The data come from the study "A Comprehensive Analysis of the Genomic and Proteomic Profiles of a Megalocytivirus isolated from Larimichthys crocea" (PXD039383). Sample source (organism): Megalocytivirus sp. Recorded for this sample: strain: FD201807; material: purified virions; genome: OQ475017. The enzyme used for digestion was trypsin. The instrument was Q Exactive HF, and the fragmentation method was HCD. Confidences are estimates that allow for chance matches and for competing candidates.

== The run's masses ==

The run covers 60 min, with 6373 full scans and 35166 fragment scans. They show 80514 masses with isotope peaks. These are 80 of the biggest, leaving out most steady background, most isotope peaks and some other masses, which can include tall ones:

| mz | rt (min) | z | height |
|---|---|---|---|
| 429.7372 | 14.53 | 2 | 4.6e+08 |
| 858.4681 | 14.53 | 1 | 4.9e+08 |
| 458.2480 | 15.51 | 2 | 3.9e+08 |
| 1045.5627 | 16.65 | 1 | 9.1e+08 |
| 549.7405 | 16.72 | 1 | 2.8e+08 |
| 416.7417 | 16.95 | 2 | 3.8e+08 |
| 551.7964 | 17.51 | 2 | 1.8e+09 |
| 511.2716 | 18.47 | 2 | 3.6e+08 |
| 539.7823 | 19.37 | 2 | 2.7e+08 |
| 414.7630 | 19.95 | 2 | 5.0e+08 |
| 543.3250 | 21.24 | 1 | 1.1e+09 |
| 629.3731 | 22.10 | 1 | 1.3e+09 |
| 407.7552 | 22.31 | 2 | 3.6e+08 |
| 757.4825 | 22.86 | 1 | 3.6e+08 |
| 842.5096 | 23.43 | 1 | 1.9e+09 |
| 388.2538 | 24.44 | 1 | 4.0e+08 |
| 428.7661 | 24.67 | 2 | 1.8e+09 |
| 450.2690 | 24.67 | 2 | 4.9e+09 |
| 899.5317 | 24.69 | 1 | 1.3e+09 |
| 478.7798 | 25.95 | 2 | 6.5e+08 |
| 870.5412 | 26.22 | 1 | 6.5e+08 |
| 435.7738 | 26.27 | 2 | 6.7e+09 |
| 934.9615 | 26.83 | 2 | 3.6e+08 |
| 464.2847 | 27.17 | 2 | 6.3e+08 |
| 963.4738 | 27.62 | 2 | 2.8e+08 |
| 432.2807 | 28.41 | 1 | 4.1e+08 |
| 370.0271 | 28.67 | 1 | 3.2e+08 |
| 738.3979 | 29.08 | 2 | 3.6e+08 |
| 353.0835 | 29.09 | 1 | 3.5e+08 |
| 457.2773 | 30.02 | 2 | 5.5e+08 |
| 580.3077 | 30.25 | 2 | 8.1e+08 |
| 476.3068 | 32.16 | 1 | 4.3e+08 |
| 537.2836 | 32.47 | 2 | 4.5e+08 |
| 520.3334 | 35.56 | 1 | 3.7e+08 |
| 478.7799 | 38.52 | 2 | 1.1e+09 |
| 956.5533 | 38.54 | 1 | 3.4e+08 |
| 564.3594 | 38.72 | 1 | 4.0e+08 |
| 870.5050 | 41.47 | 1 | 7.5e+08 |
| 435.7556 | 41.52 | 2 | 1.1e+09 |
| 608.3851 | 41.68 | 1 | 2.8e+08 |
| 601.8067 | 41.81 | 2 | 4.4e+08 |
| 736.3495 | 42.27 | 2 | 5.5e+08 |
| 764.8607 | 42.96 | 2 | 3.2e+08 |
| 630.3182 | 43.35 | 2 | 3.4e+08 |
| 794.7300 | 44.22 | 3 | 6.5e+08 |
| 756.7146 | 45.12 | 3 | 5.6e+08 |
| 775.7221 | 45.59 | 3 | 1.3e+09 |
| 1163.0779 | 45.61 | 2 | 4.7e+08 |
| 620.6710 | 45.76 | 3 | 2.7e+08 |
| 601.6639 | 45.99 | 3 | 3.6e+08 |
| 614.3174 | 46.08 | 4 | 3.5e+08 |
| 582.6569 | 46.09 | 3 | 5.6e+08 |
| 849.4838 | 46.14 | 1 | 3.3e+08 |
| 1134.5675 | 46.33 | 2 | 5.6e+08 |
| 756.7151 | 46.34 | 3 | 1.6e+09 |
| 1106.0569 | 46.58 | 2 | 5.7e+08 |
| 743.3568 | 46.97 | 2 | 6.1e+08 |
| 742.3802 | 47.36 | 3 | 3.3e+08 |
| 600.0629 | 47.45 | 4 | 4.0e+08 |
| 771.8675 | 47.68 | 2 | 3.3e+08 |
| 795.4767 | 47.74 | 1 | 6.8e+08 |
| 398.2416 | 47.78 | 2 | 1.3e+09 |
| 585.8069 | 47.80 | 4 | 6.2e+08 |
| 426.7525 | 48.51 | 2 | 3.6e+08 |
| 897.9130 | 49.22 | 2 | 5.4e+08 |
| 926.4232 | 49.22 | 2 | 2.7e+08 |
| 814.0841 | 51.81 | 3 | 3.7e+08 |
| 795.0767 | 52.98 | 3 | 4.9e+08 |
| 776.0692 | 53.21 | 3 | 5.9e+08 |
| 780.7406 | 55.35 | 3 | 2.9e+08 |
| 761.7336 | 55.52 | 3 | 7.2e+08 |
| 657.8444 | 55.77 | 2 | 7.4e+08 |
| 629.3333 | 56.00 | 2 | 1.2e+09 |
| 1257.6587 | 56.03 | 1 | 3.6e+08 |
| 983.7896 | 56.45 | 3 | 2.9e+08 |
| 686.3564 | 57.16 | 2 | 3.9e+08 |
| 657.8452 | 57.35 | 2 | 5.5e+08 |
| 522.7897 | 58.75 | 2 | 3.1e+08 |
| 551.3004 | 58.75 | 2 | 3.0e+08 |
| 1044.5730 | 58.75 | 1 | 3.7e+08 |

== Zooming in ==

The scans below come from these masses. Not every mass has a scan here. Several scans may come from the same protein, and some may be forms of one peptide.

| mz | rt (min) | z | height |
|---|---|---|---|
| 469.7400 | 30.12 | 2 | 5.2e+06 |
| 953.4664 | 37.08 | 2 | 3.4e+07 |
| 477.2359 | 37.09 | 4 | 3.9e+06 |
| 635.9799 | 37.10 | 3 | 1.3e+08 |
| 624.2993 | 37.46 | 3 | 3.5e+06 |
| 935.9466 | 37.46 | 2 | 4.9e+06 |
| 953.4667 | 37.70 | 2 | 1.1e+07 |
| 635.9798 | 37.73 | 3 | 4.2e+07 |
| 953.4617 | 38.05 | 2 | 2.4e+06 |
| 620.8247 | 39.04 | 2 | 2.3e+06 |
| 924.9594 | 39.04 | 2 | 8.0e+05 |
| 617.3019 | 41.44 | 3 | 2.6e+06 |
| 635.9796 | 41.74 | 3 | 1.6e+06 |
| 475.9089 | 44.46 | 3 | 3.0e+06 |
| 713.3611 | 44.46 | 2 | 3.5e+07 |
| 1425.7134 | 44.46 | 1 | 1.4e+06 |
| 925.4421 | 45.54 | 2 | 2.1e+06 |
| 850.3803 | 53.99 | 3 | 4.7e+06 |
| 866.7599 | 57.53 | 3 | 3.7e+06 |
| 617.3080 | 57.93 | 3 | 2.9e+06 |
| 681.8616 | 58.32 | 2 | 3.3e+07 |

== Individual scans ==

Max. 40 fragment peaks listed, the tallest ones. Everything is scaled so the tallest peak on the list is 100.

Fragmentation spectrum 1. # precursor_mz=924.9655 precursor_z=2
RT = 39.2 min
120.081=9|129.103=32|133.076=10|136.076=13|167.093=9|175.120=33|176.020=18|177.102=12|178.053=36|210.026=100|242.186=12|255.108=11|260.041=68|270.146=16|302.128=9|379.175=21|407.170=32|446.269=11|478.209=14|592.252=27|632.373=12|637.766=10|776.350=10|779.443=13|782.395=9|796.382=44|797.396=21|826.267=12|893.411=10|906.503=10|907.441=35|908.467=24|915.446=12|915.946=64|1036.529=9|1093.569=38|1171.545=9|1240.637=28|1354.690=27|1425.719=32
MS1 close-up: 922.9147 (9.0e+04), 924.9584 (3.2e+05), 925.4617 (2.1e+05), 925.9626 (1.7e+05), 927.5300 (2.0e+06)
Ranked matches:
1) QTGHANFGQEFSVTVAR (confidence 0.90)
Peak annotations: 175.120 is y1, 446.269 is y4, 632.373 is y6, 779.443 is y7, 1093.569 is y10, 1240.637 is y11, 1354.690 is y12, 1425.719 is y13, 407.170 is b4-NH3, 478.209 is b5-NH3, 592.252 is b6-NH3, 915.946 is parent-H2O²⁺, 120.081 is Imm-F

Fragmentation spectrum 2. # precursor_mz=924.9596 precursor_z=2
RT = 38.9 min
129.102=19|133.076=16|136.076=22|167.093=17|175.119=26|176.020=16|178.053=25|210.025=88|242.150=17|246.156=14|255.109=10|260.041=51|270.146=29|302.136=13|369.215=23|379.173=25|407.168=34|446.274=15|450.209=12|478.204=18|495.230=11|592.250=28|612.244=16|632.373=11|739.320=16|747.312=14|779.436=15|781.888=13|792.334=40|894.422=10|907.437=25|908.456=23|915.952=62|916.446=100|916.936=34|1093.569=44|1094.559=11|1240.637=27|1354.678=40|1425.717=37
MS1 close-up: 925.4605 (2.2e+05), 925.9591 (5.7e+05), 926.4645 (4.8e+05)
The same precursor as scan 1 and at about the same time. Recurring here: that scan's y1, y4, y6, y7, y10, y11, y12 and y13.
Ranked matches:
1) QTGHANFGQEFSVTVAR (confidence 0.99)
Peak annotations: 175.119 is y1, 246.156 is y2, 446.274 is y4, 632.373 is y6, 779.436 is y7, 1093.569 is y10, 1240.637 is y11, 1354.678 is y12, 1425.717 is y13, 781.888 is y14²⁺, 495.230 is b5, 407.168 is b4-NH3, 478.204 is b5-NH3, 592.250 is b6-NH3, 739.320 is b7-NH3, 915.952 is parent-H2O²⁺, 916.446 is parent-NH3²⁺

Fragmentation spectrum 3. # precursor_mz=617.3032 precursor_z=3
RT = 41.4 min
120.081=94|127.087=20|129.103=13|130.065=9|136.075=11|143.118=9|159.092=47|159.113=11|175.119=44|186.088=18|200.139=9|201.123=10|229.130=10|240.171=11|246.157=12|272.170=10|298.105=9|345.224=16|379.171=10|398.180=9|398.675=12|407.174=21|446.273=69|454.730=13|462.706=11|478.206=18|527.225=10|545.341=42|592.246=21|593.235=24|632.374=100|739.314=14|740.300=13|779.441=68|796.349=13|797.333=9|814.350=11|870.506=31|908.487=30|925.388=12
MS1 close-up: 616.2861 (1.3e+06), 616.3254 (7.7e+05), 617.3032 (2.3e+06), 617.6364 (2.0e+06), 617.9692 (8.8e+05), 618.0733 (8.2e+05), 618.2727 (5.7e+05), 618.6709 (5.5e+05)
Relative to scan 1, this peptide measures about 0.97 Da heavier. Shared peaks include that scan's y1, y4, y6 and y7.
Ranked matches:
1) QTGHAN(deam)FGQEFSVTVAR (confidence 0.80)
2) Q(deam)TGHANFGQEFSVTVAR (confidence 0.10)
The site of the modification is ambiguous.
Peak annotations, assuming the first: 175.119 is y1, 246.157 is y2, 345.224 is y3, 446.273 is y4, 545.341 is y5, 632.374 is y6, 779.441 is y7, 908.487 is y8, 379.171 is b7²⁺, 814.350 is b8, 229.130 is y2-NH3, 407.174 is b4-NH3, 478.206 is b5-NH3, 592.246 is b6-H2O, 593.235 is b6-NH3, 739.314 is b7-H2O, 740.300 is b7-NH3, 796.349 is b8-H2O, 398.675 is b8-H2O²⁺, 925.388 is b9-NH3, 462.706 is b9-H2O²⁺, 527.225 is b10-H2O²⁺, 186.088 is int GQ, 201.123 is int VT, 120.081 is Imm-F

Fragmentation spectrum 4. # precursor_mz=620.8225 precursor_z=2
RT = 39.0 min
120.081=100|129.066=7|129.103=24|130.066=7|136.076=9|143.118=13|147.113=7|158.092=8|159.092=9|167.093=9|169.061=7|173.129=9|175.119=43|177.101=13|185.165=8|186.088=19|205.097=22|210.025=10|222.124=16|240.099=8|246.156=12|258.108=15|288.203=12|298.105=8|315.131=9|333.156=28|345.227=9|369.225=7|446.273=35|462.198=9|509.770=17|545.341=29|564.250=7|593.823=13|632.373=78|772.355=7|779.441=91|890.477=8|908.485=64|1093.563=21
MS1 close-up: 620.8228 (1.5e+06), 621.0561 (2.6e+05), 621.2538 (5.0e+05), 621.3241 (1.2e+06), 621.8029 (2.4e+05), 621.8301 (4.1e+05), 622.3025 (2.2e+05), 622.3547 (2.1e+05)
Relative to scan 2, this peptide measures about 608.27 Da lighter. Recurring here: scan 2's y1, y2, y4, y6, y7 and y10.
Ranked matches:
1) FGQEFSVTVAR (confidence 0.99)
Peak annotations: 175.119 is y1, 246.156 is y2, 345.227 is y3, 446.273 is y4, 545.341 is y5, 632.373 is y6, 779.441 is y7, 908.485 is y8, 1093.563 is y10, 205.097 is b2, 333.156 is b3, 462.198 is b4, 158.092 is y1-NH3, 890.477 is y8-H2O, 509.770 is y9-H2O²⁺, 177.101 is a2, 186.088 is int GQ, 240.099 is int QE-H2O, 258.108 is int QE, 315.131 is int GQE, 120.081 is Imm-F

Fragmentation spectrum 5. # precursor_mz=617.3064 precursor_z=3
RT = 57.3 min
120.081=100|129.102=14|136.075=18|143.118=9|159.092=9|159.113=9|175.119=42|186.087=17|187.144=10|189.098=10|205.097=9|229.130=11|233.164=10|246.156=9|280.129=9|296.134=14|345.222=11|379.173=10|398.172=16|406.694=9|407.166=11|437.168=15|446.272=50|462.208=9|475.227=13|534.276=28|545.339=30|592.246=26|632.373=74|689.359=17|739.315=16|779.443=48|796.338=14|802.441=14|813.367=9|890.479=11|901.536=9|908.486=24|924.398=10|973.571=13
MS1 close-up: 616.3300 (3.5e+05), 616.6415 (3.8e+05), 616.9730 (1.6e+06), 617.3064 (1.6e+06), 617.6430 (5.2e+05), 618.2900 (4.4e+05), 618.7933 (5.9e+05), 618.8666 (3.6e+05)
Ranked matches:
1) QTGHANFGQEFSVTVAR selected as M+1 (confidence 0.99)
Peak annotations: 175.119 is y1, 246.156 is y2, 345.222 is y3, 446.272 is y4, 545.339 is y5, 632.373 is y6, 779.443 is y7, 908.486 is y8, 813.367 is b8, 229.130 is y2-NH3, 890.479 is y8-H2O, 407.166 is b4-NH3, 592.246 is b6-NH3, 296.134 is b6-H2O²⁺, 739.315 is b7-NH3, 796.338 is b8-NH3, 924.398 is b9-NH3, 462.208 is b9-H2O²⁺, 186.087 is int AN, 205.097 is int FG, 120.081 is Imm-F

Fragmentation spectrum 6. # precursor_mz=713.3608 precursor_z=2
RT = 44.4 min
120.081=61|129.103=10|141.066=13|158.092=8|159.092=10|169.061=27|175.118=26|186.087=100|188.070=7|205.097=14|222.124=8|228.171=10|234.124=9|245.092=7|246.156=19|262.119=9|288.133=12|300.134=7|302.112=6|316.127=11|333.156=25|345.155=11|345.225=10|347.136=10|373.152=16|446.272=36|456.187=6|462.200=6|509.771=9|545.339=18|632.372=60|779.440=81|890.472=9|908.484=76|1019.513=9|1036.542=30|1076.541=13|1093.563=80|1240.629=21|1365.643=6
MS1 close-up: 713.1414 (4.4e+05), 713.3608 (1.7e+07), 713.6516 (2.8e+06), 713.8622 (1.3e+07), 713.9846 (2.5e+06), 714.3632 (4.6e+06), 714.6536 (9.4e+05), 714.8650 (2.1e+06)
Against scan 4, this peptide measures about 185.08 Da heavier. The peaks in common include scan 4's y2, y3, y4, y5, y6, y7, y8 and y10.
Ranked matches:
1) ANFGQEFSVTVAR (confidence 0.99)
Peak annotations: 175.118 is y1, 246.156 is y2, 345.225 is y3, 446.272 is y4, 545.339 is y5, 632.372 is y6, 779.440 is y7, 908.484 is y8, 1036.542 is y9, 1093.563 is y10, 1240.629 is y11, 186.087 is b2, 333.156 is b3, 890.472 is y8-H2O, 1019.513 is y9-NH3, 509.771 is y9-H2O²⁺, 1076.541 is y10-NH3, 169.061 is b2-NH3, 316.127 is b3-NH3, 373.152 is b4-NH3, 158.092 is a2, 205.097 is int FG, 234.124 is int NF-CO, 262.119 is int NF, 462.200 is int FGQE, 120.081 is Imm-F

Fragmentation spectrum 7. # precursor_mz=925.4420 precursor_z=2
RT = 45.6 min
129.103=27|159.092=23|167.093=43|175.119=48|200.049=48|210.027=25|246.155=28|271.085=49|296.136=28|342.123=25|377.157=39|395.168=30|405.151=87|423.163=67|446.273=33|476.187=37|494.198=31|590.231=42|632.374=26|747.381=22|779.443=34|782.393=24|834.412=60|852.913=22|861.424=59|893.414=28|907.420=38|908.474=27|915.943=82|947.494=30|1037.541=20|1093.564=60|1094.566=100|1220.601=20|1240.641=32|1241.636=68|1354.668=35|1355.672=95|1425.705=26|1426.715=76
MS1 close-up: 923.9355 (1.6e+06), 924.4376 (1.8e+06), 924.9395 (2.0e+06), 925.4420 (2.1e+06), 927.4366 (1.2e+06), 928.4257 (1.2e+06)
Compared with scan 1, the neutral mass is about 0.95 Da heavier. Shared peaks include scan 1's y1, y4, y6 and y7. Shifted by that mass: that scan's y12 to 1355.672.
Ranked matches:
1) QTGHANFGQ(deam)EFSVTVAR (confidence 0.60)
2) QTGHAN(deam)FGQEFSVTVAR (confidence 0.35)
The site of the modification is ambiguous.
Peak annotations, assuming the first: 175.119 is y1, 246.155 is y2, 446.273 is y4, 632.374 is y6, 779.443 is y7, 908.474 is y8, 1037.541 is y9, 1094.566 is y10, 1241.636 is y11, 1355.672 is y12, 1426.715 is y13, 782.393 is y14²⁺, 861.424 is y16²⁺, 852.913 is y16-NH3²⁺, 296.136 is int TGH

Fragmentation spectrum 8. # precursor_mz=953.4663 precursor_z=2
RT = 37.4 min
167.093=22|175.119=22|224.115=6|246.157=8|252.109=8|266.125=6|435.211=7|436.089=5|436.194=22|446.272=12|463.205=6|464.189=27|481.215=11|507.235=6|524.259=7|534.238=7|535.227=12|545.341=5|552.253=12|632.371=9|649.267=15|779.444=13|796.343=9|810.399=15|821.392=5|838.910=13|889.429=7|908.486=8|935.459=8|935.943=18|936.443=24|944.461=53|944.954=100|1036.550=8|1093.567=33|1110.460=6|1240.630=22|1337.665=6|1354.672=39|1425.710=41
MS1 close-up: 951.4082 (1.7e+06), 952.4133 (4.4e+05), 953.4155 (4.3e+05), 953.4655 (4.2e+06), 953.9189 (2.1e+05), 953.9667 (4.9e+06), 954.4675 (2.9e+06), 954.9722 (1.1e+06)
Compared with scan 1, the neutral mass is about 57.00 Da heavier. Recurring here: scan 1's y1, y4, y6, y7, y10, y11, y12 and y13.
Ranked matches:
1) QTGH(cam)ANFGQEFSVTVAR (confidence 0.90)
Peak annotations: 175.119 is y1, 246.157 is y2, 446.272 is y4, 545.341 is y5, 632.371 is y6, 779.444 is y7, 908.486 is y8, 1036.550 is y9, 1093.567 is y10, 1240.630 is y11, 1354.672 is y12, 1425.710 is y13, 810.399 is y14²⁺, 838.910 is y15²⁺, 889.429 is y16²⁺, 481.215 is b4, 552.253 is b5, 463.205 is b4-H2O, 464.189 is b4-NH3, 534.238 is b5-H2O, 535.227 is b5-NH3, 649.267 is b6-NH3, 796.343 is b7-NH3, 1110.460 is b10-NH3, 524.259 is a5, 944.461 is parent-H2O²⁺, 944.954 is parent-NH3²⁺, 224.115 is int GH(cam)-CO, 252.109 is int GH(cam), 266.125 is int H(cam)A

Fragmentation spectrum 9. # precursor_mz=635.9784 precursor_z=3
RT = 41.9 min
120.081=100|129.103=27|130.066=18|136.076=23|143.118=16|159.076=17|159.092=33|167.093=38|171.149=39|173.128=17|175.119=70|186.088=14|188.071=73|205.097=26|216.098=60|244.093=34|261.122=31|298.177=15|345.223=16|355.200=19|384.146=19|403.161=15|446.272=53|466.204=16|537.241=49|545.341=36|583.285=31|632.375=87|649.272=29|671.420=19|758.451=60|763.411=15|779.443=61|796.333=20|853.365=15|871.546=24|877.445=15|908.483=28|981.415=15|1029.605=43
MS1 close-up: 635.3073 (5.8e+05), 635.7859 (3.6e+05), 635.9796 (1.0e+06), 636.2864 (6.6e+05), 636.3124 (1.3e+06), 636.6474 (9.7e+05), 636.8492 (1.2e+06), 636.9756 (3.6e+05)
Ranked matches:
1) QTGH(cam)ANFGQEFSVTVAR (confidence 0.25)
2) (cam)-QTGHANFGQEFSVTVAR (confidence 0.05)
3) something else (confidence 0.70)
The site of the modification is ambiguous.
Peak annotations, assuming the first: 175.119 is y1, 345.223 is y3, 446.272 is y4, 545.341 is y5, 632.375 is y6, 779.443 is y7, 908.483 is y8, 649.272 is b6-NH3, 796.333 is b7-NH3, 853.365 is b8-NH3, 981.415 is b9-NH3, 120.081 is Imm-F

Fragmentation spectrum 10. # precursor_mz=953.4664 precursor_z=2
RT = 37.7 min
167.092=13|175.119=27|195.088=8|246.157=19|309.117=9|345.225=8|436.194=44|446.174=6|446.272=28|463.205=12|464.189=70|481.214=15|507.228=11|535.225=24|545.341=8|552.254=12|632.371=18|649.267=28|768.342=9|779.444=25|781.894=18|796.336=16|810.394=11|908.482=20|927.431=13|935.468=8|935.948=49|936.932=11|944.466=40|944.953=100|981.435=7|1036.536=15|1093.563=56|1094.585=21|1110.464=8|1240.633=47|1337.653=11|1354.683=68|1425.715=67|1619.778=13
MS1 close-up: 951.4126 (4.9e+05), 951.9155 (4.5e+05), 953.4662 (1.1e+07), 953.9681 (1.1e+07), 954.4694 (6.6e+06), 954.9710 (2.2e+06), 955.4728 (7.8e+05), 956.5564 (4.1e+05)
Ranked matches:
1) QTGH(cam)ANFGQEFSVTVAR (confidence 0.40)
2) something else (confidence 0.60)
Peak annotations: 175.119 is y1, 246.157 is y2, 345.225 is y3, 446.272 is y4, 545.341 is y5, 632.371 is y6, 779.444 is y7, 908.482 is y8, 1036.536 is y9, 1093.563 is y10, 1240.633 is y11, 1354.683 is y12, 1425.715 is y13, 1619.778 is y14, 810.394 is y14²⁺, 481.214 is b4, 552.254 is b5, 1337.653 is y12-NH3, 463.205 is b4-H2O, 464.189 is b4-NH3, 535.225 is b5-NH3, 649.267 is b6-NH3, 796.336 is b7-NH3, 1110.464 is b10-NH3, 944.466 is parent-H2O²⁺, 944.953 is parent-NH3²⁺

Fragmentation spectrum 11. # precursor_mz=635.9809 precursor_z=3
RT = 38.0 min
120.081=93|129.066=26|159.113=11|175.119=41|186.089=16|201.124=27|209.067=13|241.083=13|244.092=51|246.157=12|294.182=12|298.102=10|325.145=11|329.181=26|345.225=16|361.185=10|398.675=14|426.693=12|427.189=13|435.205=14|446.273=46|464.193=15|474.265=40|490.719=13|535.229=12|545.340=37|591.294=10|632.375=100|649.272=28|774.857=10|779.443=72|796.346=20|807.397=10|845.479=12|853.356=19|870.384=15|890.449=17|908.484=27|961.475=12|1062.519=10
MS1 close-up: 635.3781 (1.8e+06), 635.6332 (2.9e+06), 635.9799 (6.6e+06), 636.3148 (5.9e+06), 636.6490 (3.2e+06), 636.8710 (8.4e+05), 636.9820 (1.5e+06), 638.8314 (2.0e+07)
Same neutral mass as scan 8, in a different charge state. The peaks in common include that scan's y1, y2, y4, y5, y6, y7 and y8.
Ranked matches:
1) QTGH(cam)ANFGQEFSVTVAR (confidence 0.60)
2) (cam)-QTGHANFGQEFSVTVAR (confidence 0.10)
3) something else (confidence 0.30)
The site of the modification is ambiguous.
Peak annotations, assuming the first: 175.119 is y1, 246.157 is y2, 345.225 is y3, 446.273 is y4, 545.340 is y5, 632.375 is y6, 779.443 is y7, 908.484 is y8, 870.384 is b8, 464.193 is b4-NH3, 535.229 is b5-NH3, 649.272 is b6-NH3, 796.346 is b7-NH3, 398.675 is b7-NH3²⁺, 853.356 is b8-NH3, 426.693 is b8-H2O²⁺, 427.189 is b8-NH3²⁺, 490.719 is b9-H2O²⁺, 186.089 is int AN, 201.124 is int VT, 120.081 is Imm-F

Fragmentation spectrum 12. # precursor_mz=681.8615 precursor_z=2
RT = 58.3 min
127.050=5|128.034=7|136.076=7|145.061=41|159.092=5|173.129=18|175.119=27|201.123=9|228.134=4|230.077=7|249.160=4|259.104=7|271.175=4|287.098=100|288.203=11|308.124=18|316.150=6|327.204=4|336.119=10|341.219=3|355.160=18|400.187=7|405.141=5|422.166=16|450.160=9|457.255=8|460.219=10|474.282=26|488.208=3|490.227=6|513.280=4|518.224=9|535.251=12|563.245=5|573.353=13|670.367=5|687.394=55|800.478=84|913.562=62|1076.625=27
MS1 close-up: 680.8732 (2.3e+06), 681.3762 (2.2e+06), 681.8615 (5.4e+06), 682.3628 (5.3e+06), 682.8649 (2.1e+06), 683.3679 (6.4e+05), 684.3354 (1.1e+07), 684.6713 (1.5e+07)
Ranked matches:
1) (cam)-GGDYLINVWLR (confidence 0.45)
2) GGD(cam)YLINVWLR (confidence 0.30)
3) something else (confidence 0.25)
The site of the modification is ambiguous.
Peak annotations, assuming the first: 175.119 is y1, 288.203 is y2, 474.282 is y3, 573.353 is y4, 687.394 is y5, 800.478 is y6, 913.562 is y7, 1076.625 is y8, 287.098 is b3, 450.160 is b4, 563.245 is b5, 271.175 is y2-NH3, 457.255 is y3-NH3, 670.367 is y5-NH3, 259.104 is a3, 422.166 is a4, 535.251 is a5, 228.134 is int IN, 327.204 is int INV, 336.119 is int GDY, 341.219 is int LIN, 513.280 is int INVW, 136.076 is Imm-Y, 159.092 is Imm-W

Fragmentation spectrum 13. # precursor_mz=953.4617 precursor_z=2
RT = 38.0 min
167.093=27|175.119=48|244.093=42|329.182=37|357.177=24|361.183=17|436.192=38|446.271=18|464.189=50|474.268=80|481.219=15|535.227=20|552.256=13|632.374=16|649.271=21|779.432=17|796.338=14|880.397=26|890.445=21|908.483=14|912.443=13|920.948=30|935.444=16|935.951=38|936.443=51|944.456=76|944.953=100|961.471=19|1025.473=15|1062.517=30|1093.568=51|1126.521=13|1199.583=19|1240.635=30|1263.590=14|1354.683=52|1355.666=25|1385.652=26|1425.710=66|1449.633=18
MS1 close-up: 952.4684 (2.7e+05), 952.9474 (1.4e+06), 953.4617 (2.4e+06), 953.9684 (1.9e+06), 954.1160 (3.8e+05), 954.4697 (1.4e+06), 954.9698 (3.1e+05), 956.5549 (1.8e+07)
Same precursor as scan 8. Recurring here: scan 8's y4, y6, y7, y8, y10, y11, y12 and y13.
Ranked matches:
1) QTGH(cam)ANFGQEFSVTVAR (confidence 0.70)
2) something else (confidence 0.30)
Peak annotations: 175.119 is y1, 446.271 is y4, 632.374 is y6, 779.432 is y7, 908.483 is y8, 1093.568 is y10, 1240.635 is y11, 1354.683 is y12, 1425.710 is y13, 481.219 is b4, 552.256 is b5, 464.189 is b4-NH3, 535.227 is b5-NH3, 649.271 is b6-NH3, 796.338 is b7-NH3, 944.456 is parent-H2O²⁺, 944.953 is parent-NH3²⁺

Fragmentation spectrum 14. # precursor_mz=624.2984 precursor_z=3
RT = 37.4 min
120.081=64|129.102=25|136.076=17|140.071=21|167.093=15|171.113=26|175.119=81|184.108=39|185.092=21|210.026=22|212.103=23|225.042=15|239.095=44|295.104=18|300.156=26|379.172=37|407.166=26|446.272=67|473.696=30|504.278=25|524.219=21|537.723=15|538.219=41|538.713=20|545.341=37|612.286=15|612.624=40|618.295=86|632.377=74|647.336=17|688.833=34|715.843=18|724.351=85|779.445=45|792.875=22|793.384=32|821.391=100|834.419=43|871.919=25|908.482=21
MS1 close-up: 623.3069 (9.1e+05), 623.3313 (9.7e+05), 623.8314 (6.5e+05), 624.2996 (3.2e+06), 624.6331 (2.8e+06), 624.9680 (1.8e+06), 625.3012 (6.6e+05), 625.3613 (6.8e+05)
Against scan 1, this peptide measures about 21.96 Da heavier. The peaks in common include scan 1's y1, y4, y6 and y7.
Ranked matches:
1) QTGHANFGQEFSVTVAR plus a sodium ion in place of a proton (+21.982 Da), site not determined (confidence 0.90)
Peak annotations: 175.119 is y1, 446.272 is y4, 545.341 is y5, 632.377 is y6, 779.445 is y7, 688.833 is y12²⁺, 724.351 is y13²⁺, 792.875 is y14²⁺, 821.391 is y15²⁺, 871.919 is y16²⁺, 715.843 is y13-NH3²⁺, 212.103 is b2-H2O, 407.166 is b4-NH3, 537.723 is b10-H2O²⁺, 538.219 is b10-NH3²⁺, 618.295 is parent-H2O³⁺, 171.113 is int VA, 120.081 is Imm-F

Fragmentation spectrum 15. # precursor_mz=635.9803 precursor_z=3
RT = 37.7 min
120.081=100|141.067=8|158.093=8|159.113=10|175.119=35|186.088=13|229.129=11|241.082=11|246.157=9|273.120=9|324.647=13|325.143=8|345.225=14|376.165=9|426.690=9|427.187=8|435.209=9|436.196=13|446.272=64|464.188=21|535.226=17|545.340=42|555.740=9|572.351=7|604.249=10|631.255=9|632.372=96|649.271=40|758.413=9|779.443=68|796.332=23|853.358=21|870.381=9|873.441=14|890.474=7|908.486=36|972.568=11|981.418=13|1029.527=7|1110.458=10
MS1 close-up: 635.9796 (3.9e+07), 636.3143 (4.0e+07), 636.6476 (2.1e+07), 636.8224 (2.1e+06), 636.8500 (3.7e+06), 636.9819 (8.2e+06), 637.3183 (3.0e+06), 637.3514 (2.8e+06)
The same neutral mass as scan 8, at another charge and at about the same time. Recurring here: scan 8's y1, y2, y4, y5, y6, y7 and y8.
Ranked matches:
1) QTGH(cam)ANFGQEFSVTVAR (confidence 0.65)
2) (cam)-QTGHANFGQEFSVTVAR (confidence 0.10)
3) something else (confidence 0.25)
The site of the modification is ambiguous.
Peak annotations, assuming the first: 175.119 is y1, 246.157 is y2, 345.225 is y3, 446.272 is y4, 545.340 is y5, 632.372 is y6, 779.443 is y7, 908.486 is y8, 870.381 is b8, 158.093 is y1-NH3, 229.129 is y2-NH3, 890.474 is y8-H2O, 464.188 is b4-NH3, 535.226 is b5-NH3, 649.271 is b6-NH3, 324.647 is b6-H2O²⁺, 325.143 is b6-NH3²⁺, 796.332 is b7-NH3, 853.358 is b8-NH3, 426.690 is b8-H2O²⁺, 427.187 is b8-NH3²⁺, 981.418 is b9-NH3, 1110.458 is b10-NH3, 555.740 is b10-NH3²⁺, 186.088 is int AN, 120.081 is Imm-F

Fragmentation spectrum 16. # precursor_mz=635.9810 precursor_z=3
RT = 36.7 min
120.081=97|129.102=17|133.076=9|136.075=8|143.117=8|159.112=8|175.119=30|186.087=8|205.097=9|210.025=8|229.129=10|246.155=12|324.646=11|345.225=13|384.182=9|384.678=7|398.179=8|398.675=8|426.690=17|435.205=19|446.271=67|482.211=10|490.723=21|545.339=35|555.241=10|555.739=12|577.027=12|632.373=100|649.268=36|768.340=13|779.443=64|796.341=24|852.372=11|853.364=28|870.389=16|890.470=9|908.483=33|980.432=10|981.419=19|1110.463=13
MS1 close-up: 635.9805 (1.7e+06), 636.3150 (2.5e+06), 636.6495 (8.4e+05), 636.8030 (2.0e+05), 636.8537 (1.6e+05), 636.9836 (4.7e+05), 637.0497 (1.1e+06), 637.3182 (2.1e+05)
Ranked matches:
1) QTGH(cam)ANFGQEFSVTVAR (confidence 0.45)
2) (cam)-QTGHANFGQEFSVTVAR (confidence 0.35)
3) something else (confidence 0.20)
The site of the modification is ambiguous.
Peak annotations, assuming the first: 175.119 is y1, 246.155 is y2, 345.225 is y3, 446.271 is y4, 545.339 is y5, 632.373 is y6, 779.443 is y7, 908.483 is y8, 870.389 is b8, 229.129 is y2-NH3, 890.470 is y8-H2O, 649.268 is b6-NH3, 324.646 is b6-H2O²⁺, 796.341 is b7-NH3, 398.179 is b7-H2O²⁺, 398.675 is b7-NH3²⁺, 852.372 is b8-H2O, 853.364 is b8-NH3, 426.690 is b8-H2O²⁺, 980.432 is b9-H2O, 981.419 is b9-NH3, 490.723 is b9-H2O²⁺, 1110.463 is b10-NH3, 555.241 is b10-H2O²⁺, 555.739 is b10-NH3²⁺, 186.087 is int AN, 205.097 is int FG, 120.081 is Imm-F

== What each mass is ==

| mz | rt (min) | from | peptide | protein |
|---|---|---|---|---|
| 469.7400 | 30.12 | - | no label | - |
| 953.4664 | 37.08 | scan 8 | QTGH(cam)ANFGQEFSVTVAR | Major capsid protein (A0A4P8GCU1) |
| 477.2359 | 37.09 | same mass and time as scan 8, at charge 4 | QTGH(cam)ANFGQEFSVTVAR | Major capsid protein (A0A4P8GCU1) |
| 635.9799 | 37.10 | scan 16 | QTGH(cam)ANFGQEFSVTVAR (only a guess) | Major capsid protein (A0A4P8GCU1), if the peptide is right |
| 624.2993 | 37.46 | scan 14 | QTGHANFGQEFSVTVAR and a sodium ion in place of a proton (+21.982 Da), position not fixed by the fragments | Major capsid protein (A0A4P8GCU1) |
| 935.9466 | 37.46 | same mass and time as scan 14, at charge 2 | QTGHANFGQEFSVTVAR with a sodium ion in place of a proton (+21.982 Da) (unlocalised) | Major capsid protein (A0A4P8GCU1) |
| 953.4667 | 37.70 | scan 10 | QTGH(cam)ANFGQEFSVTVAR (only a guess) | Major capsid protein (A0A4P8GCU1), if the peptide is right |
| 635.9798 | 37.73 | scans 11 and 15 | QTGH(cam)ANFGQEFSVTVAR (uncertain) | Major capsid protein (A0A4P8GCU1), if the peptide is right |
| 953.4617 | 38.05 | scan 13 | QTGH(cam)ANFGQEFSVTVAR (uncertain) | Major capsid protein (A0A4P8GCU1), if the peptide is right |
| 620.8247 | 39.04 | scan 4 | FGQEFSVTVAR | Major capsid protein (A0A4P8GCU1) |
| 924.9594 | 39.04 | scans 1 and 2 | QTGHANFGQEFSVTVAR | Major capsid protein (A0A4P8GCU1) |
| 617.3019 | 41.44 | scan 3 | QTGHAN(deam)FGQEFSVTVAR (site uncertain) | Major capsid protein (A0A4P8GCU1) |
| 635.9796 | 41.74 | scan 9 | QTGH(cam)ANFGQEFSVTVAR (only a guess) | Major capsid protein (A0A4P8GCU1), if the peptide is right |
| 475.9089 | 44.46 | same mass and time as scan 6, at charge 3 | ANFGQEFSVTVAR | Major capsid protein (A0A4P8GCU1) |
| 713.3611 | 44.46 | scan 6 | ANFGQEFSVTVAR | Major capsid protein (A0A4P8GCU1) |
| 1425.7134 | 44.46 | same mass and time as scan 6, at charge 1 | ANFGQEFSVTVAR | Major capsid protein (A0A4P8GCU1) |
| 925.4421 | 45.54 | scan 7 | QTGHANFGQ(deam)EFSVTVAR (site uncertain) | Major capsid protein (A0A4P8GCU1) |
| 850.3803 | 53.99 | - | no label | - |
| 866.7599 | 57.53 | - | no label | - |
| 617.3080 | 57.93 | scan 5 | QTGHANFGQEFSVTVAR selected as M+1 | Major capsid protein (A0A4P8GCU1) |
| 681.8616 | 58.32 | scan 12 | (cam)-GGDYLINVWLR (only a guess) | Major capsid protein (A0A4P8GCU1), if the peptide is right |

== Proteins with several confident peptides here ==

- Scans 1, 2, 3, 4, 5, 6, 7, 8 and 14: 3 peptides of Major capsid protein (A0A4P8GCU1). These scans cover residues 56-72 of its 453 residues. Scans 9, 10, 11, 12, 13, 15 and 16 may belong here too.